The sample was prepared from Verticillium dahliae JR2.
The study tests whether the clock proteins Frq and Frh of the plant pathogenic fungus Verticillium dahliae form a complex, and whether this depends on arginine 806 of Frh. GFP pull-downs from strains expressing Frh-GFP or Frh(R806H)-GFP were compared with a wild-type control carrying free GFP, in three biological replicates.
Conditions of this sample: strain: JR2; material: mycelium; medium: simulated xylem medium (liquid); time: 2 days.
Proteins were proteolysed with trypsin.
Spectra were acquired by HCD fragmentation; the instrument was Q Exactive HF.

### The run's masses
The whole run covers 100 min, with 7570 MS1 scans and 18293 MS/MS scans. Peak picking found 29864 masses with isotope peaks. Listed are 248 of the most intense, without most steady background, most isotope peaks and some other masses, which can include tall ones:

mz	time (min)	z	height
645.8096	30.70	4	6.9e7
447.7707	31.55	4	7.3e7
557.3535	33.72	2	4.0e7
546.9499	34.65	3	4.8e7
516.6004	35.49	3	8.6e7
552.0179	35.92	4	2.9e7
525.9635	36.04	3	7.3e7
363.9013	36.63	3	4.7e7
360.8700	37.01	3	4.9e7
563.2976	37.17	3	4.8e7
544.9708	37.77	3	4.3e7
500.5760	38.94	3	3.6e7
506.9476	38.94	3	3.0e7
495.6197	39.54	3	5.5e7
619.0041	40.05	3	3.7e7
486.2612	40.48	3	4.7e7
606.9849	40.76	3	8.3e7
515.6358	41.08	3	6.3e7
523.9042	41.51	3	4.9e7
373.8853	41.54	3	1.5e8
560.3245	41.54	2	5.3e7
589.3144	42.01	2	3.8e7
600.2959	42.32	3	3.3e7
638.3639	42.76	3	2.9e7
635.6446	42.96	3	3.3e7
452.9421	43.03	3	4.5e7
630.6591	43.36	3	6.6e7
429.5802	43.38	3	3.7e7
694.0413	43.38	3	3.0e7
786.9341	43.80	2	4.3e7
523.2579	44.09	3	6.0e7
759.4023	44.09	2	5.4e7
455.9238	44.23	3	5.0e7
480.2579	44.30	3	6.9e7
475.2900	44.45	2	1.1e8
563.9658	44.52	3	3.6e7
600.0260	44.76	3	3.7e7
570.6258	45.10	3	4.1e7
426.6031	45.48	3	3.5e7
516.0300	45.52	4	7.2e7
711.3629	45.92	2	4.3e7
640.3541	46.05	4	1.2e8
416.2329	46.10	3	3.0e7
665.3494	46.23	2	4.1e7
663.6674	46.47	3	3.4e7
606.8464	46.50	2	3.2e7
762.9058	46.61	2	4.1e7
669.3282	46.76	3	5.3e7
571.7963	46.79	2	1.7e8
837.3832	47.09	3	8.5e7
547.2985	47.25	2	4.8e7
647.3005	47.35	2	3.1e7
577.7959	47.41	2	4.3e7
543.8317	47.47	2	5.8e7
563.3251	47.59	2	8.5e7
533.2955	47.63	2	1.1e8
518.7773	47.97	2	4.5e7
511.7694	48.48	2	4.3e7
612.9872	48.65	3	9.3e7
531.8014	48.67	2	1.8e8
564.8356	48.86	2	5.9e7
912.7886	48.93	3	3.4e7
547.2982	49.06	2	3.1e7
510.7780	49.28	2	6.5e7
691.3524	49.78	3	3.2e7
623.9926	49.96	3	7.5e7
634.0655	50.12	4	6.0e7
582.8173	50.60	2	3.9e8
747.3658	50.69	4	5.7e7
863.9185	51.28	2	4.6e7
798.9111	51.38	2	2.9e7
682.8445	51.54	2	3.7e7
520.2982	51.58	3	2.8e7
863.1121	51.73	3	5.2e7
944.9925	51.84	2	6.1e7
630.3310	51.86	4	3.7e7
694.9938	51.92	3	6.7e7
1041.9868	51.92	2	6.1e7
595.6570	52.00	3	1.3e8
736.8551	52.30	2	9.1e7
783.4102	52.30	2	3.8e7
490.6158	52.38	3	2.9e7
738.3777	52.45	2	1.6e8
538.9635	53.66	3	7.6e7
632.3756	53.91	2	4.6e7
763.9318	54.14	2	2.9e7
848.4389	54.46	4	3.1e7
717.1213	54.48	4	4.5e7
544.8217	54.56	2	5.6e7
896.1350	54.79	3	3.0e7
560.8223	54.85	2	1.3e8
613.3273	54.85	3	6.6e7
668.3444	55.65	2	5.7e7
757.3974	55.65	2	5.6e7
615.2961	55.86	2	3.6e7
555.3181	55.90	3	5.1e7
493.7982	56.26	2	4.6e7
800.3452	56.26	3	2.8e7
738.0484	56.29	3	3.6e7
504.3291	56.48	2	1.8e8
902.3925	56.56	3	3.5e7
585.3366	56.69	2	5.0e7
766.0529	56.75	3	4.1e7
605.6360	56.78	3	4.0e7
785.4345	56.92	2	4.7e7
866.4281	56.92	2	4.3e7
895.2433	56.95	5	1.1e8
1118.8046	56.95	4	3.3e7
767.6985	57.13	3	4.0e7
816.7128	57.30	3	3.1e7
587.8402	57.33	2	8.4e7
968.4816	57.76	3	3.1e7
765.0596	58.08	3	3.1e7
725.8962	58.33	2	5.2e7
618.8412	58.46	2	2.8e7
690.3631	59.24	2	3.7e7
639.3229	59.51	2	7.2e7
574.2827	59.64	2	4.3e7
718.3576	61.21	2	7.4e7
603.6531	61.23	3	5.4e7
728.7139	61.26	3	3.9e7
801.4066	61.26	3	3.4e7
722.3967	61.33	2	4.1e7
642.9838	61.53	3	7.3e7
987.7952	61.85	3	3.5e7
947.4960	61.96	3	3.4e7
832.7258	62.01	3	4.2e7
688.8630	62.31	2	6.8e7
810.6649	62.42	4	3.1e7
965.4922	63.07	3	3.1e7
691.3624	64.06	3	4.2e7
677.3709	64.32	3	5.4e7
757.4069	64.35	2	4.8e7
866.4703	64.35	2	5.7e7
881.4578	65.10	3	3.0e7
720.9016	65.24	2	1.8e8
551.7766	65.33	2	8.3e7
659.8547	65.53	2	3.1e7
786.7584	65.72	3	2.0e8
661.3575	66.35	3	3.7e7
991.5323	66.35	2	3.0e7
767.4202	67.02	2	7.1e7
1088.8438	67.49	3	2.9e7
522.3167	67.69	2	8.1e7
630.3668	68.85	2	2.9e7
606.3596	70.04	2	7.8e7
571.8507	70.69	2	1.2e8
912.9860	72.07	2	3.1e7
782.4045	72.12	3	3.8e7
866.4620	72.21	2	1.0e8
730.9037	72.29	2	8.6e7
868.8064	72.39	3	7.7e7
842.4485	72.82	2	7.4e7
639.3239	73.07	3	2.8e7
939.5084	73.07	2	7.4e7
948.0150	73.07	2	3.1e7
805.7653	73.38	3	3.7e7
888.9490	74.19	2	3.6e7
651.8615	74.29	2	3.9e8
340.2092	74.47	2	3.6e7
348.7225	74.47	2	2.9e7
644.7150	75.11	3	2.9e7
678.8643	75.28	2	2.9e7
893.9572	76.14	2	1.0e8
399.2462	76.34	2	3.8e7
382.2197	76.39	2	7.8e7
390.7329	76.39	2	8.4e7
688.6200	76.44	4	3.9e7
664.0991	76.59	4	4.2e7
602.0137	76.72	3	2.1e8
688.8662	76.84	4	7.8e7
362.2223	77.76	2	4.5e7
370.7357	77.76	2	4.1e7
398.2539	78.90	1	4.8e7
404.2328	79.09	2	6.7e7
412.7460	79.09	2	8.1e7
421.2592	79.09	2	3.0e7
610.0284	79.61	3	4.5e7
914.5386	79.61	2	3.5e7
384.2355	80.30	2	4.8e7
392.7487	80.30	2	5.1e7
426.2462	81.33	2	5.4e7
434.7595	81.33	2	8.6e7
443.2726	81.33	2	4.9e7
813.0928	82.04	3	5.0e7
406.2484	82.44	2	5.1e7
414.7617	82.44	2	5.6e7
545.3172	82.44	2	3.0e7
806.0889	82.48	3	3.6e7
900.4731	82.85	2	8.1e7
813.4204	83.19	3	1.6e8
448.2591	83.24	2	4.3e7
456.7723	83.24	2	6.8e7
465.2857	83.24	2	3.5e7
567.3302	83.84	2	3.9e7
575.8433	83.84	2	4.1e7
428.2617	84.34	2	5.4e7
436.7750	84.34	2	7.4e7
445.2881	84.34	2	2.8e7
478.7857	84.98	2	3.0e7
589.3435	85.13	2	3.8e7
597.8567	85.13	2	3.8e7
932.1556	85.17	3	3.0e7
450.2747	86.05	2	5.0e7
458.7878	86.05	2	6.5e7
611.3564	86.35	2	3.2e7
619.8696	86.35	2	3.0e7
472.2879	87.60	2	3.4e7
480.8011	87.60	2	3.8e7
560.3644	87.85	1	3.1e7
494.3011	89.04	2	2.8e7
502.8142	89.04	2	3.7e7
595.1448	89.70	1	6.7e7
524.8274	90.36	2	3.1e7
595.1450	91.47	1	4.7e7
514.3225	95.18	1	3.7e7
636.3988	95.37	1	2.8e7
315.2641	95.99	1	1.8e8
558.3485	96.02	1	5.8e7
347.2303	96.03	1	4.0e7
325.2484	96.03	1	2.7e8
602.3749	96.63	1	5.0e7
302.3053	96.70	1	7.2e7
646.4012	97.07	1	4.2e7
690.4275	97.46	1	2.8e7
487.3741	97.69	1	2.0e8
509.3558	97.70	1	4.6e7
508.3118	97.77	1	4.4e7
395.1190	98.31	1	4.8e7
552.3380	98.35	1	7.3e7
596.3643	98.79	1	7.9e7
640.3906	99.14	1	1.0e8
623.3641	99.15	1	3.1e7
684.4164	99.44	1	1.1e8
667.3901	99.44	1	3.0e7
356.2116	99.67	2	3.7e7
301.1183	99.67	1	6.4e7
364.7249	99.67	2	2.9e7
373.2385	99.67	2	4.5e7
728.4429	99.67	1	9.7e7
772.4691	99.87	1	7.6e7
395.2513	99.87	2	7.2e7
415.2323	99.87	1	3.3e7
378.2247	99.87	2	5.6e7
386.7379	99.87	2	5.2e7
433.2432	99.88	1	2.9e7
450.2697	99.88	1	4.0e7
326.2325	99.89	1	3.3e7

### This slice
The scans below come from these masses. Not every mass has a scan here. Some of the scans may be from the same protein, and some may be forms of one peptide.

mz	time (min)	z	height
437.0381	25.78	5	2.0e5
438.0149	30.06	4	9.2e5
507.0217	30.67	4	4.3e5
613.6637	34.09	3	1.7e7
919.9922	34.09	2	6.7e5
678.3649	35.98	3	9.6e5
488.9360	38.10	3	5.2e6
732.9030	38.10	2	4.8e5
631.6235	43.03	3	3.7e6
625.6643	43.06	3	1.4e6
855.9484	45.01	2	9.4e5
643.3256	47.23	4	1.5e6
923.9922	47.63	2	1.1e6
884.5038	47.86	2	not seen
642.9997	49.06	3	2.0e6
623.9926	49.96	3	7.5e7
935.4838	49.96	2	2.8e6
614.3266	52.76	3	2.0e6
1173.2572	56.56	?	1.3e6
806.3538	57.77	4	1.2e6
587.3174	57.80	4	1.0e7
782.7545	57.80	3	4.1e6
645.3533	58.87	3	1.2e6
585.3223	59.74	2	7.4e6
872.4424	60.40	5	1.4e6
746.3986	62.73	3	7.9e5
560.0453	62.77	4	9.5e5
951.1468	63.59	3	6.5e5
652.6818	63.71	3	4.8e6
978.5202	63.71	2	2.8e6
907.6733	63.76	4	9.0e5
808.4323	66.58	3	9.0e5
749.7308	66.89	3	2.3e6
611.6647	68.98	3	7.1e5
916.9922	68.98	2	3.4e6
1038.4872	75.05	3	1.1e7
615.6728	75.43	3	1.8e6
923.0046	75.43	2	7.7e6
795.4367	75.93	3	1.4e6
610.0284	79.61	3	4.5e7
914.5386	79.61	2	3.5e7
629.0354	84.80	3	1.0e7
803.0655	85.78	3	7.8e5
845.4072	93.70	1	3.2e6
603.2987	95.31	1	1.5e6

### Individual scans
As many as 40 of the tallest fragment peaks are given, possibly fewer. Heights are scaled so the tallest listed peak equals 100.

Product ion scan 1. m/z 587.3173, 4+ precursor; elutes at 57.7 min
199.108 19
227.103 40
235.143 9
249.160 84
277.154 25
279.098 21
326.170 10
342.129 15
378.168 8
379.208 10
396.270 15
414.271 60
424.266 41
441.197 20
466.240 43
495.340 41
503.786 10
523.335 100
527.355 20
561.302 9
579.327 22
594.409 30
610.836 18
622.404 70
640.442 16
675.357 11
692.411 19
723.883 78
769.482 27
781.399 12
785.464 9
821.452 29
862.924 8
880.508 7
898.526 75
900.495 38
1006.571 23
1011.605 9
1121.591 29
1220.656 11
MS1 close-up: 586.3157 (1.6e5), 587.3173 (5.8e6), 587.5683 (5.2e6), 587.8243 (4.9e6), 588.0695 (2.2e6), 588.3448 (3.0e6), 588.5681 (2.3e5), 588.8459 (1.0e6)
Rank 1: RGPLVVYDPEVDGKELISGFR
Probability correct: 99%
Also possible: none found
Annotated peaks: 199.108 = PE-CO internal, 227.103 = PE internal, 279.098 = YD internal, 326.170 = PEV internal, 342.129 = DPE internal, 378.168 = VYD internal, 379.208 = y3, 396.270 = a4, 424.266 = b4, 441.197 = DPEV internal, 466.240 = y4, 495.340 = a5, 503.786 = y9++, 523.335 = b5, 561.302 = y10++, 579.327 = y5, 594.409 = a6, 610.836 = y11++, 622.404 = b6, 675.357 = y12++, 692.411 = y6, 723.883 = y13++, 781.399 = y14++, 785.464 = b7, 821.452 = y7, 862.924 = y15++, 900.495 = b8, 1006.571 = y9, 1121.591 = y10, 1220.656 = y11
Apparently also in the isolation window: YLEELLPVAK, 2+, precursor 587.84. Ions: 277.154 = b2, 414.271 = y4, 527.355 = y5, 640.442 = y6, 769.482 = y7, 898.526 = y8, 1011.605 = y9

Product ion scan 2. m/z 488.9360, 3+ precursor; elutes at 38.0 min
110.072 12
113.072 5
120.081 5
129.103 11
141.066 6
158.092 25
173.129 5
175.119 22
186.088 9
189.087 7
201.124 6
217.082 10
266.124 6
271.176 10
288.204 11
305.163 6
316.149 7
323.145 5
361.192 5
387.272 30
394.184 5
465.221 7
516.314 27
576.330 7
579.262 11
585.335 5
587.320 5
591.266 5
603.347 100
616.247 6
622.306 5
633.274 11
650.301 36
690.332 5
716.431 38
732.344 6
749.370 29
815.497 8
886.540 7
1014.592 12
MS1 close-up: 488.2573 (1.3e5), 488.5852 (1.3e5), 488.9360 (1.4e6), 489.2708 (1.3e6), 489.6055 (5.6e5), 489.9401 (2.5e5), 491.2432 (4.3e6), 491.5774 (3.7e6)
Rank 1: NAAGHGAAVLSEVLR
Probability correct: 99%
Also possible: none found
Annotated peaks: 110.072 = imm. H, 158.092 = a2, 173.129 = LS-CO internal, 175.119 = y1, 186.088 = b2, 189.087 = SE-CO internal, 201.124 = LS internal, 217.082 = SE internal, 266.124 = AGH internal, 271.176 = y2-NH3, 288.204 = y2, 316.149 = SEV internal, 323.145 = AGHG internal, 387.272 = y3, 516.314 = y4, 576.330 = y11++, 579.262 = b7, 585.335 = y5-H2O, 603.347 = y5, 622.306 = a8, 633.274 = b8-NH3, 650.301 = b8, 716.431 = y6, 732.344 = b9-NH3, 749.370 = b9, 815.497 = y7, 886.540 = y8, 1014.592 = y10

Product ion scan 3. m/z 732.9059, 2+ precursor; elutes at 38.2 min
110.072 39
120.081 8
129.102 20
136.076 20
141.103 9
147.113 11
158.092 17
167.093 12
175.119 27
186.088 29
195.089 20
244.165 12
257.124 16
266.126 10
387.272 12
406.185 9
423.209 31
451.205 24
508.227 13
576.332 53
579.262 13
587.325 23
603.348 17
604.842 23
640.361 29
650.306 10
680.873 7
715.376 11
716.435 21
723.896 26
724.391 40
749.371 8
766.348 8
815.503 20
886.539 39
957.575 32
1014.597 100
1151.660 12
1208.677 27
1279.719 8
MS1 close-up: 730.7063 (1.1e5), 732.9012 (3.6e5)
Same neutral mass as scan 2, in a different charge state and at about the same time. Shared peaks include scan 2's y1, y3, y5, y6, y7, y8, y10 and y11++.
Rank 1: NAAGHGAAVLSEVLR
Probability correct: 90%
Also possible: none found
Annotated peaks: 110.072 = imm. H, 158.092 = a2, 167.093 = GH-CO internal, 175.119 = y1, 186.088 = b2, 195.089 = GH internal, 257.124 = b3, 266.126 = AGH internal, 387.272 = y3, 423.209 = a5, 451.205 = b5, 508.227 = b6, 576.332 = y11++, 579.262 = b7, 603.348 = y5, 604.842 = y12++, 640.361 = y13++, 650.306 = b8, 716.435 = y6, 723.896 = precursor-H2O++, 724.391 = precursor-NH3++, 749.371 = b9, 815.503 = y7, 886.539 = y8, 957.575 = y9, 1014.597 = y10, 1151.660 = y11, 1208.677 = y12, 1279.719 = y13

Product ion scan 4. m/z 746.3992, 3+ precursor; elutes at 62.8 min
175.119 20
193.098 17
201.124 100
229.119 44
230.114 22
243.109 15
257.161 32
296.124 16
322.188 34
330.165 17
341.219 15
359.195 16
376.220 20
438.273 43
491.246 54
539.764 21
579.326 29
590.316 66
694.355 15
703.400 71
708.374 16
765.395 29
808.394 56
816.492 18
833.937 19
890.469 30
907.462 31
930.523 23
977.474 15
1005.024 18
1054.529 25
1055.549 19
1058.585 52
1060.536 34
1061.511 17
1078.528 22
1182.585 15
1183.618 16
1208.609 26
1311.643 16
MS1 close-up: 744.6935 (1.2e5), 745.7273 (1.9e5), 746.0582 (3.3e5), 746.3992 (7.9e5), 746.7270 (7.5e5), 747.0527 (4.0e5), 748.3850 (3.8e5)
Rank 1: DLTQLNKLEQFVNDKEFR
Probability correct: 90%
Also possible: none found
Annotated peaks: 175.119 = y1, 201.124 = a2, 229.119 = b2, 230.114 = TQ internal, 322.188 = y2, 330.165 = b3, 579.326 = y4, 694.355 = y5, 808.394 = y6, 833.937 = y13++, 890.469 = y14++, 907.462 = y7, 1005.024 = y16++, 1054.529 = y8, 1182.585 = y9, 1183.618 = b10, 1311.643 = y10

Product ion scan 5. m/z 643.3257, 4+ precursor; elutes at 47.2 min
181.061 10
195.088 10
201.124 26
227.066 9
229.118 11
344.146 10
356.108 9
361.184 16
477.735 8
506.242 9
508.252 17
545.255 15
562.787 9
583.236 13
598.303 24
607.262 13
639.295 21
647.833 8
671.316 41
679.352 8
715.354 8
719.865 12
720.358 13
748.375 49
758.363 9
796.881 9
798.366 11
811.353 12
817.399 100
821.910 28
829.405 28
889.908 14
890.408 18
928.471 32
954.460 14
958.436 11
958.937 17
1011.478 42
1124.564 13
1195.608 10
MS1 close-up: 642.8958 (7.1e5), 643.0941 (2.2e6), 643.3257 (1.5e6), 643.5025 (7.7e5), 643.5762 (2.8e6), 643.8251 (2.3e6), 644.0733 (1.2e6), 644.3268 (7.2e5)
Rank 1: GLSDDKVNVFGGSVAIGHPLGC(+57.02)SGAR
Probability correct: 99%
Also possible: none found
Annotated peaks: 195.088 = GH internal, 201.124 = LS internal, 361.184 = NVF internal, 477.735 = y9++, 506.242 = y10++, 562.787 = y11++, 598.303 = y12++, 607.262 = y6, 647.833 = y13++, 719.865 = y15++, 748.375 = y16++, 817.399 = y8, 821.910 = y17++, 829.405 = b8, 928.471 = b9, 954.460 = y9, 1011.478 = y10, 1124.564 = y11, 1195.608 = y12

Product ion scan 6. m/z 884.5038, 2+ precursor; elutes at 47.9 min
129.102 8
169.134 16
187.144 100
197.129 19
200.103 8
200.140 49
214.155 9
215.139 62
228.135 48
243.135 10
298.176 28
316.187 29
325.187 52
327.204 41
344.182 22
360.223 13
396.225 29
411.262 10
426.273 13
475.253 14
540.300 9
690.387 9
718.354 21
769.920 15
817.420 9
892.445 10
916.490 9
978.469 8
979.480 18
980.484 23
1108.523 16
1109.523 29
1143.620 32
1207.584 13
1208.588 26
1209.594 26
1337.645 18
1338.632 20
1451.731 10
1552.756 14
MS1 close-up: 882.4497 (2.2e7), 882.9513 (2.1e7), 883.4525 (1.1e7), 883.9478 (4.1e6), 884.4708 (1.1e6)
Rank 1: EITPVEVSGGRGKPNVK with an M+1 precursor
Probability correct: 35%
Also possible: LTLDAVKARAHGTTWK [10%]
More than one sequence is compatible with the scan.
Annotated peaks for the first candidate: 129.102 = y1-H2O, 215.139 = a2, 243.135 = b2, 316.187 = a3, 344.182 = b3, 360.223 = y3, 540.300 = b5

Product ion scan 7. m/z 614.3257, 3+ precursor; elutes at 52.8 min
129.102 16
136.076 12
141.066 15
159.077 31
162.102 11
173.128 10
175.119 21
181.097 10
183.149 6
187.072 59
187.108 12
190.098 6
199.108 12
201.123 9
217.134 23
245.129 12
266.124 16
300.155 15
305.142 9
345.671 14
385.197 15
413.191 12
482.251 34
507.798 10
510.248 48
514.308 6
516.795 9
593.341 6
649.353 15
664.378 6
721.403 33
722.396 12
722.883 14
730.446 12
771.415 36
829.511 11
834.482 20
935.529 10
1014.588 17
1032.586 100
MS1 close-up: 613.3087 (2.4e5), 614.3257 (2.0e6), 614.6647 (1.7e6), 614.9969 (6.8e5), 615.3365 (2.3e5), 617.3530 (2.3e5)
Rank 1: GELPFAGHPTIGAAAYLR
Probability correct: 99%
Also possible: none found
Annotated peaks: 136.076 = imm. Y, 159.077 = a2, 175.119 = y1, 181.097 = PT-H2O internal, 187.072 = b2, 199.108 = PT internal, 217.134 = PF-CO internal, 245.129 = PF internal, 266.124 = AGH internal, 300.155 = b3, 413.191 = FAGH internal, 510.248 = PFAGH internal, 516.795 = y10++, 593.341 = y5, 649.353 = y13++, 664.378 = y6, 721.403 = y7, 722.883 = y14++, 771.415 = y15++, 834.482 = y8, 935.529 = y9, 1032.586 = y10

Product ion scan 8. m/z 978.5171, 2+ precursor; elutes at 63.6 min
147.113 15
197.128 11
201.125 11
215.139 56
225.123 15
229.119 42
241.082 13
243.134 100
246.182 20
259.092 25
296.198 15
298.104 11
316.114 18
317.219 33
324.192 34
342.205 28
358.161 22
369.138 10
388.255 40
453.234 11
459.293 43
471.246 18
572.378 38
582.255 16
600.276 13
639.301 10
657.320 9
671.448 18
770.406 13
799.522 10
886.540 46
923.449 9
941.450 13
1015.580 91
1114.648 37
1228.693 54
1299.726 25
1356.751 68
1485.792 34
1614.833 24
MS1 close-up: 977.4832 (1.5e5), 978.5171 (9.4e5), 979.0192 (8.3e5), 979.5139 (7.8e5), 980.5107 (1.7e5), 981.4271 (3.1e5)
Rank 1: ELVEEGANVESQVLAAAVK
Probability correct: 99%
Also possible: none found
Annotated peaks: 147.113 = y1, 201.125 = VE-CO internal, 215.139 = a2, 225.123 = b2-H2O, 229.119 = VE internal, 241.082 = EE-H2O internal, 243.134 = b2, 246.182 = y2, 259.092 = EE internal, 298.104 = EEG-H2O internal, 316.114 = EEG internal, 317.219 = y3, 324.192 = b3-H2O, 342.205 = b3, 358.161 = VEE internal, 388.255 = y4, 453.234 = b4-H2O, 459.293 = y5, 471.246 = b4, 572.378 = y6, 639.301 = b6-H2O, 671.448 = y7, 886.540 = y9, 923.449 = b9-H2O, 1015.580 = y10, 1114.648 = y11, 1228.693 = y12, 1299.726 = y13, 1356.751 = y14, 1485.792 = y15, 1614.833 = y16

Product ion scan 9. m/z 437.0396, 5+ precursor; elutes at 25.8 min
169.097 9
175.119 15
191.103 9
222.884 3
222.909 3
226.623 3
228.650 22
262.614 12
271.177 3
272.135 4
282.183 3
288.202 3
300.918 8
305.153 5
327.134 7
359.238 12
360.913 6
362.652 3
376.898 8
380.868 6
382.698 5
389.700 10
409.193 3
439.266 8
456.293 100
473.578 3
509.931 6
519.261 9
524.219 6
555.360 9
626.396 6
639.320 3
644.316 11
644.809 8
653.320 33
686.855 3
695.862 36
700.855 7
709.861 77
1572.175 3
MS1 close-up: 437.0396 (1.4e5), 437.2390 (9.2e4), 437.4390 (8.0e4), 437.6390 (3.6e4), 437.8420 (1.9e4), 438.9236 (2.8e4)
Rank 1: RDHDEAALRPGSLHAVPAIR
Probability correct: 99%
Also possible: none found
Annotated peaks: 169.097 = PA internal, 175.119 = y1, 228.650 = y4++, 262.614 = b4++, 271.177 = y2-NH3, 272.135 = b2, 282.183 = PAI internal, 288.202 = y2, 327.134 = b5++, 359.238 = y3, 362.652 = b6++, 409.193 = b3, 439.266 = y4-NH3, 456.293 = y4, 473.578 = b13+++, 519.261 = b14+++, 524.219 = b4, 555.360 = y5, 626.396 = y6, 644.316 = b12-H2O++, 644.809 = b12-NH3++, 653.320 = b12++, 700.855 = b13-H2O++, 709.861 = b13++

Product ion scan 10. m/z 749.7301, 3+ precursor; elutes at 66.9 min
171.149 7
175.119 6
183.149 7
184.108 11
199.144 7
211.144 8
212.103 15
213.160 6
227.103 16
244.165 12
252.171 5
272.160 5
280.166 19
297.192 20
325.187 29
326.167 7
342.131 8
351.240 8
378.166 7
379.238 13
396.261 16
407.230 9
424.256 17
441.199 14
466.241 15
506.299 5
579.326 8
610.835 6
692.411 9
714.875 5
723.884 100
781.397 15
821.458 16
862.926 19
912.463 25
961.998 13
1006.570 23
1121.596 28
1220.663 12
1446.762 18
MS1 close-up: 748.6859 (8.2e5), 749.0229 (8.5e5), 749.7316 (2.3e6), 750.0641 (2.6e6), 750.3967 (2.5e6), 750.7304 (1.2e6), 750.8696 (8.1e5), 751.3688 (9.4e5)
Compared with scan 1, this peptide measures about 99.07 Da lighter. Shared peaks include scan 1's y7, y9, y10, y11, y11++, y13++, y14++ and y15++. Shifted by that mass: scan 1's b4 to 325.187 (b3 here), b5 to 424.256 (b4 here).
Rank 1: (+57.02)-GPLVVYDPEVDGKELISGFR
Probability correct: 65%
Also possible: none found
Annotated peaks: 171.149 = VV-CO internal, 175.119 = y1, 183.149 = PL-CO internal, 184.108 = a2, 199.144 = VV internal, 211.144 = PL internal, 212.103 = b2, 213.160 = LV internal, 227.103 = PE internal, 297.192 = a3, 325.187 = b3, 342.131 = DPE internal, 378.166 = VYD internal, 396.261 = a4, 424.256 = b4, 441.199 = DPEV internal, 466.241 = y4, 579.326 = y5, 610.835 = y11++, 692.411 = y6, 714.875 = y13-H2O++, 723.884 = y13++, 781.397 = y14++, 821.458 = y7, 862.926 = y15++, 912.463 = y16++, 961.998 = y17++, 1006.570 = y9, 1121.596 = y10, 1220.663 = y11, 1446.762 = y13

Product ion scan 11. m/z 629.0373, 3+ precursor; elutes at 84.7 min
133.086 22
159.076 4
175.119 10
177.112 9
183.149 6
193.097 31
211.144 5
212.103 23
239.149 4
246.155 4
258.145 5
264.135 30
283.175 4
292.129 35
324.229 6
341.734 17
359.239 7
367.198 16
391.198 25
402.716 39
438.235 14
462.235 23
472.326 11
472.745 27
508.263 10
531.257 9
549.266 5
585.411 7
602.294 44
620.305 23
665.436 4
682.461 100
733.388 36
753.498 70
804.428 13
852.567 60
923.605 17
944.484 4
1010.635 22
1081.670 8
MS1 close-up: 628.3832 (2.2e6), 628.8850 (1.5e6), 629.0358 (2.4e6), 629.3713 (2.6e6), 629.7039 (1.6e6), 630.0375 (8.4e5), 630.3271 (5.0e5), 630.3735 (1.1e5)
Rank 1: (+57.02)-YAVASALAASAVAPLLLAR
Probability correct: 70%
Also possible: none found
Annotated peaks: 159.076 = AS internal, 175.119 = y1, 183.149 = PL-CO internal, 193.097 = a1, 211.144 = PL internal, 246.155 = y2, 258.145 = VAS internal, 264.135 = a2, 292.129 = b2, 324.229 = PLL internal, 341.734 = y6++, 359.239 = y3, 391.198 = b3, 462.235 = b4, 472.326 = y4, 531.257 = b5-H2O, 549.266 = b5, 585.411 = y5, 602.294 = b6-H2O, 620.305 = b6, 665.436 = y6-NH3, 682.461 = y6, 733.388 = b7, 753.498 = y7, 804.428 = b8, 852.567 = y8, 923.605 = y9, 944.484 = b10-H2O, 1010.635 = y10, 1081.670 = y11

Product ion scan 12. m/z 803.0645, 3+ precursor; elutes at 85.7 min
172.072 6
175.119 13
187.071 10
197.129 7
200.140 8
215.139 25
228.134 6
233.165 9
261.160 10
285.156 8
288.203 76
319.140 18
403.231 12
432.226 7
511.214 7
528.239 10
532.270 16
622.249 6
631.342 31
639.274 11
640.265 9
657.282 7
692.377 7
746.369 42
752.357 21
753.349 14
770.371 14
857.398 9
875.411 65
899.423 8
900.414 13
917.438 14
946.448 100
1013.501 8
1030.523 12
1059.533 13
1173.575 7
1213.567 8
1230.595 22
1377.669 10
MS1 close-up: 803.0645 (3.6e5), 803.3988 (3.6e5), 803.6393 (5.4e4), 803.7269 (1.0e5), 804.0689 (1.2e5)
Rank 1: EIGENNIFLFGNLAEDVEDLR
Probability correct: 99%
Also possible: none found
Annotated peaks: 172.072 = GN internal, 175.119 = y1, 187.071 = GE internal, 200.140 = NI-CO internal, 215.139 = a2, 228.134 = NI internal, 233.165 = IF-CO internal, 261.160 = IF internal, 285.156 = GNL internal, 288.203 = y2, 319.140 = FGN internal, 403.231 = y3, 432.226 = LFGN internal, 532.270 = y4, 631.342 = y5, 639.274 = b6-H2O, 657.282 = b6, 746.369 = y6, 752.357 = b7-H2O, 753.349 = b7-NH3, 770.371 = b7, 857.398 = y7-H2O, 875.411 = y7, 899.423 = b8-H2O, 900.414 = b8-NH3, 917.438 = b8, 946.448 = y8, 1013.501 = b9-NH3, 1030.523 = b9, 1059.533 = y9, 1173.575 = y10, 1213.567 = y11-NH3, 1230.595 = y11, 1377.669 = y12

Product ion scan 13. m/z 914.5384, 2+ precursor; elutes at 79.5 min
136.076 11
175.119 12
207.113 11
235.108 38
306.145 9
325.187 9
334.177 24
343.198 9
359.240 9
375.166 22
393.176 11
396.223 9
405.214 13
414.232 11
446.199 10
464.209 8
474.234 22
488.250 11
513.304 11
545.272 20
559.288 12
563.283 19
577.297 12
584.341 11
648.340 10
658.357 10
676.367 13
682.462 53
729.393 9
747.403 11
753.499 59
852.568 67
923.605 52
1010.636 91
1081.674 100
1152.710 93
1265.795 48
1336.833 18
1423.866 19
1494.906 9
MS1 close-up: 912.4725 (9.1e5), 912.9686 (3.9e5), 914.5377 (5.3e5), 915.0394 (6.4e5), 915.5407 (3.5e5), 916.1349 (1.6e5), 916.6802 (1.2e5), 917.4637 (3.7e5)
Rank 1: YAVASALAASAVAPLLLAR
Probability correct: 99%
Also possible: none found
Annotated peaks: 136.076 = imm. Y, 175.119 = y1, 207.113 = a2, 235.108 = b2, 334.177 = b3, 343.198 = ASAL internal, 359.240 = y3, 405.214 = b4, 474.234 = b5-H2O, 545.272 = b6-H2O, 563.283 = b6, 658.357 = b7-H2O, 676.367 = b7, 682.462 = y6, 729.393 = b8-H2O, 747.403 = b8, 753.499 = y7, 852.568 = y8, 923.605 = y9, 1010.636 = y10, 1081.674 = y11, 1152.710 = y12, 1265.795 = y13, 1336.833 = y14, 1423.866 = y15, 1494.906 = y16

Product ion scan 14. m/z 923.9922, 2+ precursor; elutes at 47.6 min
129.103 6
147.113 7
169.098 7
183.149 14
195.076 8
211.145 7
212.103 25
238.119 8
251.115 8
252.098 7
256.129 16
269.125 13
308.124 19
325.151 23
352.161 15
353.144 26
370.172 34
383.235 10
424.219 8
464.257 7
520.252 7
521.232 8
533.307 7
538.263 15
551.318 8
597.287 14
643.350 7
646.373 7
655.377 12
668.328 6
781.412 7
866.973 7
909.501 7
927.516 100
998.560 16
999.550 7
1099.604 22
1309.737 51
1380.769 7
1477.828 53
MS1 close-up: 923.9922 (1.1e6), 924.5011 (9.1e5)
Rank 1: NPGTPAPITAPPSTVDALK
Probability correct: 90%
Also possible: none found
Annotated peaks: 129.103 = y1-H2O, 147.113 = y1, 169.098 = PA internal, 183.149 = PI-CO internal, 195.076 = b2-NH3, 211.145 = PI internal, 212.103 = b2, 238.119 = PGT-H2O internal, 251.115 = b3-H2O, 252.098 = b3-NH3, 256.129 = PGT internal, 269.125 = b3, 352.161 = b4-H2O, 353.144 = b4-NH3, 370.172 = b4, 424.219 = PGTPA internal, 464.257 = y9++, 520.252 = b6-H2O, 521.232 = b6-NH3, 538.263 = b6, 551.318 = PAPITA internal, 597.287 = PPSTVD internal, 646.373 = y6, 655.377 = y13++, 866.973 = y18++, 909.501 = y9-H2O, 927.516 = y9, 998.560 = y10, 1099.604 = y11, 1309.737 = y13, 1380.769 = y14, 1477.828 = y15

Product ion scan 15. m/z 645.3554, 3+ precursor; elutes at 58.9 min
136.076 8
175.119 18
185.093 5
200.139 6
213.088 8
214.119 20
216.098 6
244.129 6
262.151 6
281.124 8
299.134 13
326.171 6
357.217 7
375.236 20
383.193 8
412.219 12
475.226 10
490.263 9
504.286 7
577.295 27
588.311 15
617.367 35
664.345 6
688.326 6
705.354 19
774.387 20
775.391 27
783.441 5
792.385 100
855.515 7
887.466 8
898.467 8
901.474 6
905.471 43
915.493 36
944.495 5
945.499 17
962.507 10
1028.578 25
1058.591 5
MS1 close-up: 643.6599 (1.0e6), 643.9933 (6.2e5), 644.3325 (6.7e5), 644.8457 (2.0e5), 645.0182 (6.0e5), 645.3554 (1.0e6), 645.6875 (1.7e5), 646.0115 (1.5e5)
Rank 1: KDFLLPSNIISQSDLSR with an M+1 precursor
Probability correct: 99%
Also possible: none found
Annotated peaks: 175.119 = y1, 185.093 = PS internal, 216.098 = SQ internal, 244.129 = b2, 262.151 = y2, 281.124 = PSN-H2O internal, 299.134 = PSN internal, 375.236 = y3, 412.219 = LPSN internal, 490.263 = y4, 504.286 = b4, 577.295 = y5, 617.367 = b5, 688.326 = y6-NH3, 705.354 = y6, 783.441 = b7-H2O, 792.385 = y7, 887.466 = y8-H2O, 898.467 = b8-NH3, 905.471 = y8, 915.493 = b8, 1028.578 = b9

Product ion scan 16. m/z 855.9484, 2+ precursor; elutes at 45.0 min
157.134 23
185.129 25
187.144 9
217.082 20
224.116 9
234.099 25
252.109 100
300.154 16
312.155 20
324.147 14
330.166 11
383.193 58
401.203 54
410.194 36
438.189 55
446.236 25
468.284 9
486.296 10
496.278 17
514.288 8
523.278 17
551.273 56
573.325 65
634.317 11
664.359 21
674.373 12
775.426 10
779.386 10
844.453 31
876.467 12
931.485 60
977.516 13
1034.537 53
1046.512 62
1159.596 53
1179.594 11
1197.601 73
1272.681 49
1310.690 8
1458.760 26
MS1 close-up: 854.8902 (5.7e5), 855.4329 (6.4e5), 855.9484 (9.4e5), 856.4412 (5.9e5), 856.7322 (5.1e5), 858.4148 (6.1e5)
Rank 1: ALDTIYGTTTTPSELK
Probability correct: 99%
Also possible: none found
Annotated peaks: 157.134 = a2, 185.129 = b2, 300.154 = b3, 312.155 = LDT-H2O internal, 330.166 = LDT internal, 383.193 = b4-H2O, 401.203 = b4, 486.296 = a5, 496.278 = b5-H2O, 514.288 = b5, 573.325 = y5, 674.373 = y6, 775.426 = y7, 876.467 = y8, 977.516 = y9, 1034.537 = y10, 1179.594 = y11-H2O, 1197.601 = y11, 1310.690 = y12

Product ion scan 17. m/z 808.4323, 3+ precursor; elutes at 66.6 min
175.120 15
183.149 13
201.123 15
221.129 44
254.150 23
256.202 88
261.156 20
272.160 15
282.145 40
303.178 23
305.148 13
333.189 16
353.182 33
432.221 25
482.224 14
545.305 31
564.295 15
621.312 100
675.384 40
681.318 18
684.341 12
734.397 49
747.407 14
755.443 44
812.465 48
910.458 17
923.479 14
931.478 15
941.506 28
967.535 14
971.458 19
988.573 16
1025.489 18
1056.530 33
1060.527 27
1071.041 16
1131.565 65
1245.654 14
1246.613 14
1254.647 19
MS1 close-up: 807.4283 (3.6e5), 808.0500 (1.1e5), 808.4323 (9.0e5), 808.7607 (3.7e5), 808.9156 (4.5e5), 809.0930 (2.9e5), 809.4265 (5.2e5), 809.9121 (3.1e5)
Rank 1: (+57.02)-IIGATAHFVTADLDEGPIIEQR
Probability correct: 30%
Also possible: none found
Annotated peaks: 175.120 = y1, 254.150 = VTA-H2O internal, 256.202 = a2, 272.160 = VTA internal, 303.178 = y2, 432.221 = y3, 545.305 = y4, 755.443 = y6, 812.465 = y7, 941.506 = y8, 967.535 = b9, 1056.530 = y9, 1254.647 = b12

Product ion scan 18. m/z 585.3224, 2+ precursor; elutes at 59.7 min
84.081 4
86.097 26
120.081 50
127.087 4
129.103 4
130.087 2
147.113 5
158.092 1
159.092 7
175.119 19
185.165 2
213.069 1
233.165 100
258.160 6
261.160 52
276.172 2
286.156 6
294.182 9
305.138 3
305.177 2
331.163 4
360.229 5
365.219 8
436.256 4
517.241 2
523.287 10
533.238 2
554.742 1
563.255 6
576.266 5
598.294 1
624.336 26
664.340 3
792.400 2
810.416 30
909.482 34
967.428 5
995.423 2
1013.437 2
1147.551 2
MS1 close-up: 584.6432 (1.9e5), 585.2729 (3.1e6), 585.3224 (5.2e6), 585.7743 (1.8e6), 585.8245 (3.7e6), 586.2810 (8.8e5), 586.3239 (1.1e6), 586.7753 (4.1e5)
Rank 1: FIVWTSAAFK
Probability correct: 99%
Also possible: none found
Annotated peaks: 84.081 = imm. K-NH3, 86.097 = imm. L/I, 120.081 = imm. F, 129.103 = y1-H2O, 130.087 = y1-NH3, 147.113 = y1, 159.092 = imm. W, 233.165 = a2, 258.160 = VW-CO internal, 261.160 = b2, 276.172 = y2-H2O, 286.156 = VW internal, 294.182 = y2, 331.163 = TSAA internal, 360.229 = b3, 365.219 = y3, 436.256 = y4, 523.287 = y5, 624.336 = y6, 792.400 = y7-H2O, 810.416 = y7, 909.482 = y8

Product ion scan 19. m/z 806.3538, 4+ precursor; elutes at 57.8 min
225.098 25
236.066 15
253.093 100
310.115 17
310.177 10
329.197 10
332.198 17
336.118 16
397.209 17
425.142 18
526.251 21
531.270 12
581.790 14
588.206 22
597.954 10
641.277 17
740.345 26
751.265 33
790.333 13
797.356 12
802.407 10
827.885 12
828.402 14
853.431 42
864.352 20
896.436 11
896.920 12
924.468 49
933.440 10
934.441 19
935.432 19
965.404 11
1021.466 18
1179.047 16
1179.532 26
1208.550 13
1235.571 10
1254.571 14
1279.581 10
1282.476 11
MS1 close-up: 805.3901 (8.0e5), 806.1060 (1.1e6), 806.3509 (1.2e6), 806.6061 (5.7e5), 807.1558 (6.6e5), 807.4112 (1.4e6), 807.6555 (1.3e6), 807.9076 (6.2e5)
Rank 1: DHGDYYLTSDDFHSYIETHALVDESYK with an M+2 precursor
Probability correct: 99%
Also possible: none found
Annotated peaks: 225.098 = a2, 253.093 = b2, 310.115 = b3, 310.177 = y2, 336.118 = GDY internal, 397.209 = y3, 425.142 = b4, 526.251 = y4, 531.270 = y9++, 581.790 = y10++, 588.206 = b5, 597.954 = y15+++, 641.277 = y5, 740.345 = y6, 751.265 = b6, 853.431 = y7, 864.352 = b7, 896.436 = y15++, 924.468 = y8, 965.404 = b8, 1179.047 = y20++, 1235.571 = y21++, 1282.476 = b11

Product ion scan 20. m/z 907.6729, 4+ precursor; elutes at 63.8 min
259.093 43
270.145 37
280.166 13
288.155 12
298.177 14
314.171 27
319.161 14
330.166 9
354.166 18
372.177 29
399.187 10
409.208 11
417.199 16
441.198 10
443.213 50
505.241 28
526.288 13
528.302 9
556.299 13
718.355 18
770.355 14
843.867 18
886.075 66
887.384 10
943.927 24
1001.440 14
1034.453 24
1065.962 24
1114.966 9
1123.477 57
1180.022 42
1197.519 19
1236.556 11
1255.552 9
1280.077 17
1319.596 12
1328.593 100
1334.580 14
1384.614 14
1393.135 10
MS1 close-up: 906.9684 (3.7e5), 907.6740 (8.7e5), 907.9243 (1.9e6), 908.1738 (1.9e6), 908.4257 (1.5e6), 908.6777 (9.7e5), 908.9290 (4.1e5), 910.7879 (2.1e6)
Rank 1: AIEELSSLEPSLLDEDSISQHHYGSGDNVWGDK
Probability correct: 99%
Also possible: none found
Annotated peaks: 259.093 = EE internal, 270.145 = LSS-H2O internal, 280.166 = PSL-H2O internal, 288.155 = LSS internal, 298.177 = PSL internal, 314.171 = b3, 319.161 = y3, 330.166 = ELS internal, 354.166 = IEE-H2O internal, 372.177 = IEE internal, 417.199 = y7++, 443.213 = b4, 505.241 = y4, 526.288 = PSLLD internal, 528.302 = a5, 556.299 = b5, 718.355 = y6, 843.867 = y15++, 886.075 = y24+++, 943.927 = y17++, 1001.440 = y18++, 1034.453 = y10, 1065.962 = y19++, 1114.966 = y20-NH3++, 1123.477 = y20++, 1180.022 = y21++, 1197.519 = y11, 1236.556 = y22++, 1280.077 = y23++, 1319.596 = y24-H2O++, 1328.593 = y24++, 1334.580 = y12, 1384.614 = y25-NH3++, 1393.135 = y25++

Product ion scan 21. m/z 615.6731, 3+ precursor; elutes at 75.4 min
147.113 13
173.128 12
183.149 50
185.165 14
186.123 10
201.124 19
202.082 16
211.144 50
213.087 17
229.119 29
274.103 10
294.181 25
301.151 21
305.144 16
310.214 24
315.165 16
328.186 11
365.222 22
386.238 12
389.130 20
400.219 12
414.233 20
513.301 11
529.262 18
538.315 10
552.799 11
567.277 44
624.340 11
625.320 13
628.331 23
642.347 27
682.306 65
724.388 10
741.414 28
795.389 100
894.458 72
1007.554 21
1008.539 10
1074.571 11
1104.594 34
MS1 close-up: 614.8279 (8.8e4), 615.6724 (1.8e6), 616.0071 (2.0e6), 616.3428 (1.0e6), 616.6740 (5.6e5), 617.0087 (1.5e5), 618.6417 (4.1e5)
Rank 1: ISNVVEVPLVIDSDAFK
Probability correct: 99%
Also possible: none found
Annotated peaks: 147.113 = y1, 173.128 = a2, 183.149 = PL-CO internal, 201.124 = b2, 202.082 = SN internal, 211.144 = PL internal, 229.119 = VE internal, 274.103 = SDA internal, 294.181 = y2, 301.151 = SNV internal, 310.214 = VPL internal, 315.165 = b3, 328.186 = VVE internal, 365.222 = y3, 386.238 = a4, 389.130 = DSDA internal, 400.219 = SNVV internal, 414.233 = b4, 513.301 = b5, 552.799 = y10++, 567.277 = y5, 624.340 = b6-H2O, 625.320 = b6-NH3, 642.347 = b6, 682.306 = y6, 724.388 = b7-NH3, 741.414 = b7, 795.389 = y7, 894.458 = y8, 1007.554 = y9, 1104.594 = y10

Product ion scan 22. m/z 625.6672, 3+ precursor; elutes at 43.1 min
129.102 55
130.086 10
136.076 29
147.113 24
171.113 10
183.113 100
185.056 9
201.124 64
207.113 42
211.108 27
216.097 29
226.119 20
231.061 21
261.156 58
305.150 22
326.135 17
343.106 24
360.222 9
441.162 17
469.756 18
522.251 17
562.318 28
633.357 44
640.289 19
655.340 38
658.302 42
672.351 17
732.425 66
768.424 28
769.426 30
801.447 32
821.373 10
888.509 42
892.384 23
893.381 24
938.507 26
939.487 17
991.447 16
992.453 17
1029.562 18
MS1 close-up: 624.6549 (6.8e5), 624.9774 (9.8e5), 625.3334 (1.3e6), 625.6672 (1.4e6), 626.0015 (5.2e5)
Rank 1: QC(+57.02)AIGAGLSQGVVATTVNK with an M+1 precursor
Probability correct: 90%
Also possible: none found
Annotated peaks: 129.102 = y1-H2O, 130.086 = y1-NH3, 147.113 = y1, 261.156 = y2, 343.106 = b3-NH3, 360.222 = y3, 562.318 = y5, 633.357 = y6, 640.289 = b7-H2O, 658.302 = b7, 732.425 = y7, 888.509 = y9

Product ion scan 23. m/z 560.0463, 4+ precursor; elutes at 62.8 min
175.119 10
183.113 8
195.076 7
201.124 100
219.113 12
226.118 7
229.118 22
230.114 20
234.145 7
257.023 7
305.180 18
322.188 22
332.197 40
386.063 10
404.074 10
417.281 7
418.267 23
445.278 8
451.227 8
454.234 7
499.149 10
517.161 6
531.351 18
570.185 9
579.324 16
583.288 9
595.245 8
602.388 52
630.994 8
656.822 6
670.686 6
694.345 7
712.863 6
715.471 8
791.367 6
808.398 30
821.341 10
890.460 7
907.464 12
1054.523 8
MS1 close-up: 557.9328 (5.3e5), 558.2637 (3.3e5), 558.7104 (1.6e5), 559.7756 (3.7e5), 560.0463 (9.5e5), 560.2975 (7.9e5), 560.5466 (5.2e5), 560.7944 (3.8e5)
Same neutral mass as scan 4, in a different charge state and at about the same time. Shared peaks include that scan's y1, y2, y4, y5, y6, y7, y8 and y14++.
Rank 1: DLTQLNKLEQFVNDKEFR
Probability correct: 99%
Also possible: none found
Annotated peaks: 175.119 = y1, 201.124 = a2, 226.118 = y3++, 229.118 = b2, 230.114 = TQ internal, 322.188 = y2, 451.227 = y3, 454.234 = y7++, 579.324 = y4, 583.288 = y9-NH3++, 694.345 = y5, 712.863 = y11++, 791.367 = y6-NH3, 808.398 = y6, 890.460 = y14++, 907.464 = y7, 1054.523 = y8

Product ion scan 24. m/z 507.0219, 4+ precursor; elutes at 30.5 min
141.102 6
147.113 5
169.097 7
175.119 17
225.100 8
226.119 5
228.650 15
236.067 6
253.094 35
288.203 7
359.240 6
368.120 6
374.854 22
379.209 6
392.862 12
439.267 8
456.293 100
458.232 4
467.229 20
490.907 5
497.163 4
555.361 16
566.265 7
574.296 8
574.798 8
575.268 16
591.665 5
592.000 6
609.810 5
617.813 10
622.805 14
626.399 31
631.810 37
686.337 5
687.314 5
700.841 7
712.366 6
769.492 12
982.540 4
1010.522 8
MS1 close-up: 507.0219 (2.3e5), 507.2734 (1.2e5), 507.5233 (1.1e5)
Against scan 9, this peptide measures about 156.10 Da lighter. Recurring here: that scan's y1, y2, y3, y4, y4++, y5 and y6. Shifted by that mass, divided by the ion's charge: that scan's b3 to 253.094 (b2 here), b4 to 368.120 (b3 here), b12++ to 575.268 (b11++ here), b13++ to 631.810 (b12++ here), b14+++ to 467.229 (b13+++ here).
Rank 1: DHDEAALRPGSLHAVPAIR
Probability correct: 99%
Also possible: none found
Annotated peaks: 141.102 = PA-CO internal, 169.097 = PA internal, 175.119 = y1, 225.100 = a2, 228.650 = y4++, 253.094 = b2, 288.203 = y2, 359.240 = y3, 368.120 = b3, 439.267 = y4-NH3, 456.293 = y4, 467.229 = b13+++, 490.907 = b14+++, 497.163 = b4, 555.361 = y5, 566.265 = b11-H2O++, 575.268 = b11++, 591.665 = y17+++, 592.000 = y17+++ isotope, 622.805 = b12-H2O++, 626.399 = y6, 631.810 = b12++

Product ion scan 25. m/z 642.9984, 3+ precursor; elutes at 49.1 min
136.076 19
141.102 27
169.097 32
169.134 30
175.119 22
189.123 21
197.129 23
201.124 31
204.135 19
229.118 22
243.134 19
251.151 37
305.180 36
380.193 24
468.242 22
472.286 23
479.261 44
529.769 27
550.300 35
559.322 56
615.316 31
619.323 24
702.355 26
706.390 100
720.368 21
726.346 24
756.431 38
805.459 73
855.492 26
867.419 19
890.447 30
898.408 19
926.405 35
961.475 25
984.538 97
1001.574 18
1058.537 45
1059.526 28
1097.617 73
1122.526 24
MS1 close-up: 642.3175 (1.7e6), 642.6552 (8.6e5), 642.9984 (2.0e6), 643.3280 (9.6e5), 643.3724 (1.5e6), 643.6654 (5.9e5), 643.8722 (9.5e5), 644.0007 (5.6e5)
Rank 1: (+57.02)-ATGNTHTWPVVFSSPIR
Probability correct: 30%
Also possible: ATGNTH(+57.02)TWPVVFSSPIR [10%]
Positional isomers that this scan does not fully resolve.
Annotated peaks for the first candidate: 175.119 = y1, 472.286 = y4, 559.322 = y5, 706.390 = y6, 805.459 = y7, 926.405 = b8, 984.538 = y9-NH3, 1001.574 = y9, 1122.526 = b10

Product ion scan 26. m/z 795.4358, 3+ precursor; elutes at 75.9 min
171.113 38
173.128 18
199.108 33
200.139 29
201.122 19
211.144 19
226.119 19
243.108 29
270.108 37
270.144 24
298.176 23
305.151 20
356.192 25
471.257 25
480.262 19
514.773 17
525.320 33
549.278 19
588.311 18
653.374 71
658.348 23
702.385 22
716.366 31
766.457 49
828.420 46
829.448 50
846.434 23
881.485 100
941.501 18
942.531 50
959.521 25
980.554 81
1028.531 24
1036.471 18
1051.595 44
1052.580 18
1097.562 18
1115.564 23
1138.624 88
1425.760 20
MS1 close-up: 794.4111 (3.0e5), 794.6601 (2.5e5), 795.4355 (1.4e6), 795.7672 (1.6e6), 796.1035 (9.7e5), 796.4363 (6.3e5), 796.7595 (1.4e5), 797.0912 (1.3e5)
Rank 1: TPVGSFLGSLSSLSAVDLGAH(+57.02)AIK
Probability correct: 65%
Also possible: TPVGSFLGSLSSLSAVDLGAHAIK(+57.02) [5%]
Positional isomers that this scan does not fully resolve.
Annotated peaks for the first candidate: 171.113 = a2, 173.128 = SL-CO internal, 199.108 = b2, 201.122 = SL internal, 298.176 = b3, 525.320 = y4, 653.374 = y6, 702.385 = b7, 766.457 = y7, 828.420 = b9-H2O, 846.434 = b9, 881.485 = y8, 959.521 = b10, 980.554 = y9, 1051.595 = y10, 1138.624 = y11, 1425.760 = y14

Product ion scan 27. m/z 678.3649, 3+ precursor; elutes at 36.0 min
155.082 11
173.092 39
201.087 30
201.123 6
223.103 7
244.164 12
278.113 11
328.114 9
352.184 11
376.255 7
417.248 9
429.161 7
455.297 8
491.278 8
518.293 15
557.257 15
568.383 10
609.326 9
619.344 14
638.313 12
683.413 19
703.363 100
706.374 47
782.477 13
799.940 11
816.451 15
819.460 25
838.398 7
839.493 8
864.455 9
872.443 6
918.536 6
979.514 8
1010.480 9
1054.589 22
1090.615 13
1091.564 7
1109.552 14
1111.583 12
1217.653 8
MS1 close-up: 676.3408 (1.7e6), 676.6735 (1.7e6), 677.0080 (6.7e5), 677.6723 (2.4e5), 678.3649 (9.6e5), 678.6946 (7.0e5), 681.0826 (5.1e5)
Rank 1: KGAVVIDVGTNYIPDDTKK
Probability correct: 99%
Also possible: none found
Annotated peaks: 278.113 = NY internal, 328.114 = PDD internal, 352.184 = y6++, 376.255 = y3, 429.161 = PDDT internal, 455.297 = b5, 491.278 = y4, 557.257 = PDDTK internal, 568.383 = b6, 609.326 = b12++, 683.413 = b7, 703.363 = y6, 782.477 = b8, 816.451 = y7, 839.493 = b9, 979.514 = y8, 1054.589 = b11, 1217.653 = b12

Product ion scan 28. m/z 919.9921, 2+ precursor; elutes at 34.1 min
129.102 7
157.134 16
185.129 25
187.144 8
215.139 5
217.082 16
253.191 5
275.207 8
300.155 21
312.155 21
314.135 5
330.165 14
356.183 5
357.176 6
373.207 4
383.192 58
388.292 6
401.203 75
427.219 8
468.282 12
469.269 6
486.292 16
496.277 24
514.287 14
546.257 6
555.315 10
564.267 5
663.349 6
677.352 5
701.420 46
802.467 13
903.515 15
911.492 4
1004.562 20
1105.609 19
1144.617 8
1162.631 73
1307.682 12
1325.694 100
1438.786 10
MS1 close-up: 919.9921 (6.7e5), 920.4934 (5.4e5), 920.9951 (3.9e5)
Against scan 16, this peptide measures about 128.09 Da heavier. Shared peaks include scan 16's b2, b3, b4 and b5. Shifted by that mass: that scan's y5 to 701.420 (y6 here), y6 to 802.467 (y7 here), y7 to 903.515 (y8 here), y8 to 1004.562 (y9 here), y9 to 1105.609 (y10 here).
Rank 1: ALDTIYGTTTTPSELKK
Probability correct: 99%
Also possible: none found
Annotated peaks: 129.102 = y1-H2O, 157.134 = a2, 185.129 = b2, 187.144 = TI-CO internal, 215.139 = TI internal, 217.082 = DT internal, 275.207 = y2, 300.155 = b3, 312.155 = LDT-H2O internal, 314.135 = PSE internal, 330.165 = LDT internal, 373.207 = a4, 383.192 = b4-H2O, 388.292 = y3, 401.203 = b4, 427.219 = PSEL internal, 486.292 = a5, 496.277 = b5-H2O, 514.287 = b5, 555.315 = PSELK internal, 663.349 = y12++, 677.352 = b6, 701.420 = y6, 802.467 = y7, 903.515 = y8, 1004.562 = y9, 1105.609 = y10, 1144.617 = y11-H2O, 1162.631 = y11, 1307.682 = y12-H2O, 1325.694 = y12, 1438.786 = y13

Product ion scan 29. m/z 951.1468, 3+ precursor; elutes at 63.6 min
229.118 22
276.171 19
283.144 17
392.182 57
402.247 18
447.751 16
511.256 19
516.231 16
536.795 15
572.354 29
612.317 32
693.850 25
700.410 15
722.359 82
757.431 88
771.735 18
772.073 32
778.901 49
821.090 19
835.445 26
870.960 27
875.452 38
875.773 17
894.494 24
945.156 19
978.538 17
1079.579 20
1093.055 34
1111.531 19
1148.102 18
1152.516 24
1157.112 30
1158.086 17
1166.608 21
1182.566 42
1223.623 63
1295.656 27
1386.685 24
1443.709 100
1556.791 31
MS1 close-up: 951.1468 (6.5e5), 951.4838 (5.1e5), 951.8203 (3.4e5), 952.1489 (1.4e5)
Rank 1: LDYFKDDTLALIGYGSQGHGQGLNLR
Probability correct: 99%
Also possible: none found
Annotated peaks: 229.118 = b2, 276.171 = FK internal, 392.182 = b3, 402.247 = y3, 447.751 = y8++, 572.354 = y5, 612.317 = y12++, 693.850 = y13++, 700.410 = y6, 722.359 = y14++, 757.431 = y7, 778.901 = y15++, 835.445 = y16++, 870.960 = y17++, 894.494 = y8, 945.156 = precursor-H2O+++, 1079.579 = y10, 1093.055 = y21++, 1111.531 = b9, 1148.102 = y22-H2O++, 1157.112 = y22++, 1166.608 = y11, 1182.566 = b10, 1223.623 = y12, 1295.656 = b11, 1386.685 = y13, 1443.709 = y14, 1556.791 = y15

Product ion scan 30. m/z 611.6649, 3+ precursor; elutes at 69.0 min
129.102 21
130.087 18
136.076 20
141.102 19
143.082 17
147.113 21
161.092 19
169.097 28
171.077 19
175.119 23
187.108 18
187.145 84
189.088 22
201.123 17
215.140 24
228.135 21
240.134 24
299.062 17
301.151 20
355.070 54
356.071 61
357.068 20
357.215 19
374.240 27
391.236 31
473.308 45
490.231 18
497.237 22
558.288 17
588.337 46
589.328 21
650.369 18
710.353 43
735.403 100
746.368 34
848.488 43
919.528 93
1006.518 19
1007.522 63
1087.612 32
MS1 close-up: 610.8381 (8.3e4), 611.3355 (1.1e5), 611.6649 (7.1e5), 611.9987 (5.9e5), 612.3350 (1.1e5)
Rank 1: STTGVSVNPAALFDVQVK
Probability correct: 99%
Also possible: none found
Annotated peaks: 129.102 = y1-H2O, 130.087 = y1-NH3, 141.102 = PA-CO internal, 143.082 = AA internal, 147.113 = y1, 161.092 = a2, 169.097 = PA internal, 171.077 = b2-H2O, 187.108 = VS internal, 189.088 = b2, 228.135 = VQ internal, 240.134 = PAA internal, 301.151 = SVN internal, 357.215 = y3-NH3, 374.240 = y3, 473.308 = y4, 490.231 = FDVQ internal, 588.337 = y5, 735.403 = y6, 746.368 = b8, 848.488 = y7, 919.528 = y8, 1087.612 = y10

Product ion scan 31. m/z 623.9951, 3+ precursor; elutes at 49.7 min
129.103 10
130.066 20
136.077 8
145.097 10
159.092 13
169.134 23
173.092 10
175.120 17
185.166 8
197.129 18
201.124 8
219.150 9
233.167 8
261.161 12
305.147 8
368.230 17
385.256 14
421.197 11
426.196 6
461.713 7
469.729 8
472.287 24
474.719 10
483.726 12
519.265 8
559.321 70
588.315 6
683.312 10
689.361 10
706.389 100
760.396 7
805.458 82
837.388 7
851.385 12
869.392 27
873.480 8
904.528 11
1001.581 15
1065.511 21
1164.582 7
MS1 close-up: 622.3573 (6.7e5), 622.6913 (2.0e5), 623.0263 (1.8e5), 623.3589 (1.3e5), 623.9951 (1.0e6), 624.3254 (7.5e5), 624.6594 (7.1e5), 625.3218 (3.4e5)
Rank 1: ATGNTHTWPVVFSSPIR
Probability correct: 99%
Also possible: none found
Annotated peaks: 145.097 = a2, 159.092 = imm. W, 169.134 = PV-CO internal, 173.092 = b2, 175.120 = y1, 197.129 = PV internal, 368.230 = y3-NH3, 385.256 = y3, 426.196 = b8-H2O++, 472.287 = y4, 474.719 = b9-H2O++, 483.726 = b9++, 559.321 = y5, 683.312 = b7, 689.361 = y6-NH3, 706.389 = y6, 805.458 = y7, 851.385 = b8-H2O, 869.392 = b8, 904.528 = y8, 1001.581 = y9, 1065.511 = b10, 1164.582 = b11

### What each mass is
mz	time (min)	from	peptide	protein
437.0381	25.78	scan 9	RDHDEAALRPGSLHAVPAIR	Phenazine biosynthesis PhzC/PhzF protein (A0AA44WDK4)
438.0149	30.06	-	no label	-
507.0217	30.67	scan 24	DHDEAALRPGSLHAVPAIR	Phenazine biosynthesis PhzC/PhzF protein (A0AA44WDK4)
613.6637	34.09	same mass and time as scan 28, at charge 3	ALDTIYGTTTTPSELKK	Large ribosomal subunit protein uL4 C-terminal domain-containing protein (A0AA44WRC8)
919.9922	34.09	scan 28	ALDTIYGTTTTPSELKK	Large ribosomal subunit protein uL4 C-terminal domain-containing protein (A0AA44WRC8)
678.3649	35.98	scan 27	KGAVVIDVGTNYIPDDTKK	C-1-tetrahydrofolate synthase, cytoplasmic (A0A444RVC0)
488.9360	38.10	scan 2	NAAGHGAAVLSEVLR	DUF967 domain-containing protein (A0A2J8DPP8)
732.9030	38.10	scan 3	NAAGHGAAVLSEVLR	DUF967 domain-containing protein (A0A2J8DPP8)
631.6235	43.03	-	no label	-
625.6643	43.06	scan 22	QC(+57.02)AIGAGLSQGVVATTVNK with an M+1 precursor	acetyl-CoA C-acetyltransferase (A0A2J8ECN1)
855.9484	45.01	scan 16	ALDTIYGTTTTPSELK	Large ribosomal subunit protein uL4 C-terminal domain-containing protein (A0AA44WRC8)
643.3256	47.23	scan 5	GLSDDKVNVFGGSVAIGHPLGC(+57.02)SGAR	acetyl-CoA C-acetyltransferase (A0A2J8ECN1)
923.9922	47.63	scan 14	NPGTPAPITAPPSTVDALK	DUF967 domain-containing protein (A0A2J8DPP8)
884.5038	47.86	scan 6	EITPVEVSGGRGKPNVK with an M+1 precursor (only a guess)	acetyl-CoA C-acetyltransferase (A0A2J8ECN1), if the peptide is right
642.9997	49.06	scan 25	(+57.02)-ATGNTHTWPVVFSSPIR (only a guess)	Large ribosomal subunit protein uL4 C-terminal domain-containing protein (A0AA44WRC8), if the peptide is right
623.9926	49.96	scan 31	ATGNTHTWPVVFSSPIR	Large ribosomal subunit protein uL4 C-terminal domain-containing protein (A0AA44WRC8)
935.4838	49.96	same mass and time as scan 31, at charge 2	ATGNTHTWPVVFSSPIR	Large ribosomal subunit protein uL4 C-terminal domain-containing protein (A0AA44WRC8)
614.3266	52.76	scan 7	GELPFAGHPTIGAAAYLR	Phenazine biosynthesis PhzC/PhzF protein (A0AA44WDK4)
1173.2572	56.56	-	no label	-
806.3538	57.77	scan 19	DHGDYYLTSDDFHSYIETHALVDESYK with an M+2 precursor	Alpha-1,4 glucan phosphorylase (A0A444S5B1)
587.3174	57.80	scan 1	RGPLVVYDPEVDGKELISGFR	Large ribosomal subunit protein uL4 C-terminal domain-containing protein (A0AA44WRC8)
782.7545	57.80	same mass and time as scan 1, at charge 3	RGPLVVYDPEVDGKELISGFR	Large ribosomal subunit protein uL4 C-terminal domain-containing protein (A0AA44WRC8)
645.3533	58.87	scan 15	KDFLLPSNIISQSDLSR with an M+1 precursor	Large ribosomal subunit protein uL4 C-terminal domain-containing protein (A0AA44WRC8)
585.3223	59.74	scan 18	FIVWTSAAFK	Large ribosomal subunit protein uL4 C-terminal domain-containing protein (A0AA44WRC8)
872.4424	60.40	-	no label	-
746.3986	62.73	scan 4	DLTQLNKLEQFVNDKEFR	Alpha-1,4 glucan phosphorylase (A0A444S5B1)
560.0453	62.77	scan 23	DLTQLNKLEQFVNDKEFR	Alpha-1,4 glucan phosphorylase (A0A444S5B1)
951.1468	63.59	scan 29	LDYFKDDTLALIGYGSQGHGQGLNLR	Ketol-acid reductoisomerase, mitochondrial (A0A2J8BXJ1)
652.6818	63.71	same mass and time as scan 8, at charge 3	ELVEEGANVESQVLAAAVK	ACT domain-containing protein (A0A2J8DA83)
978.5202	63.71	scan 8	ELVEEGANVESQVLAAAVK	ACT domain-containing protein (A0A2J8DA83)
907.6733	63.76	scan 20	AIEELSSLEPSLLDEDSISQHHYGSGDNVWGDK	Uncharacterized protein (A0A444RUP2)
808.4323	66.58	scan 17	(+57.02)-IIGATAHFVTADLDEGPIIEQR (only a guess)	ACT domain-containing protein (A0A2J8DA83), if the peptide is right
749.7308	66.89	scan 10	(+57.02)-GPLVVYDPEVDGKELISGFR (uncertain)	Large ribosomal subunit protein uL4 C-terminal domain-containing protein (A0AA44WRC8), if the peptide is right
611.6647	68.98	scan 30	STTGVSVNPAALFDVQVK	Alpha-1,4 glucan phosphorylase (A0A444S5B1)
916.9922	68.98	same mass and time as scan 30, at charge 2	STTGVSVNPAALFDVQVK	Alpha-1,4 glucan phosphorylase (A0A444S5B1)
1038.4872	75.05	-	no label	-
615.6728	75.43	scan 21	ISNVVEVPLVIDSDAFK	Large ribosomal subunit protein uL4 C-terminal domain-containing protein (A0AA44WRC8)
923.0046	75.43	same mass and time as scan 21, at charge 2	ISNVVEVPLVIDSDAFK	Large ribosomal subunit protein uL4 C-terminal domain-containing protein (A0AA44WRC8)
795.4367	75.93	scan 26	TPVGSFLGSLSSLSAVDLGAH(+57.02)AIK (uncertain)	acetyl-CoA C-acetyltransferase (A0A2J8ECN1), if the peptide is right
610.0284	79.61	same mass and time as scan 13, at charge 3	YAVASALAASAVAPLLLAR	Large ribosomal subunit protein uL4 C-terminal domain-containing protein (A0AA44WRC8)
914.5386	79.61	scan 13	YAVASALAASAVAPLLLAR	Large ribosomal subunit protein uL4 C-terminal domain-containing protein (A0AA44WRC8)
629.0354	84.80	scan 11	(+57.02)-YAVASALAASAVAPLLLAR (uncertain)	Large ribosomal subunit protein uL4 C-terminal domain-containing protein (A0AA44WRC8), if the peptide is right
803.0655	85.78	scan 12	EIGENNIFLFGNLAEDVEDLR	Alpha-1,4 glucan phosphorylase (A0A444S5B1)
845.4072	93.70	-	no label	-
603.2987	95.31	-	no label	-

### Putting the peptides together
- Scans 1, 13, 15, 16, 18, 21, 28 and 31: 8 peptides of Large ribosomal subunit protein uL4 C-terminal domain-containing protein (BJF96_g1347, A0AA44WRC8). These scans cover residues 935-951, 1040-1058, 1062-1078, 1126-1146 and 1173-1215 of its 1271 residues. Scans 10, 11 and 25 may belong here too.
- Scans 2, 3 and 14: 2 peptides of DUF967 domain-containing protein (BJF96_g778, A0A2J8DPP8). These scans cover residues 12-45 of its 200 residues.
- Scans 4, 12, 19, 23 and 30: 4 peptides of Alpha-1,4 glucan phosphorylase (VDGE_08981, A0A444S5B1). These scans cover residues 611-628, 648-665, 802-822 and 863-889 of its 932 residues.
- Scans 5 and 22: 2 peptides of acetyl-CoA C-acetyltransferase (BJF96_g4310, A0A2J8ECN1). These scans cover residues 72-90 and 338-363 of its 400 residues. Scans 6 and 26 may belong here too.
- Scans 7, 9 and 24: 3 peptides of Phenazine biosynthesis PhzC/PhzF protein (BJF96_g7004, A0AA44WDK4). These scans cover residues 75-92 and 133-152 of its 317 residues.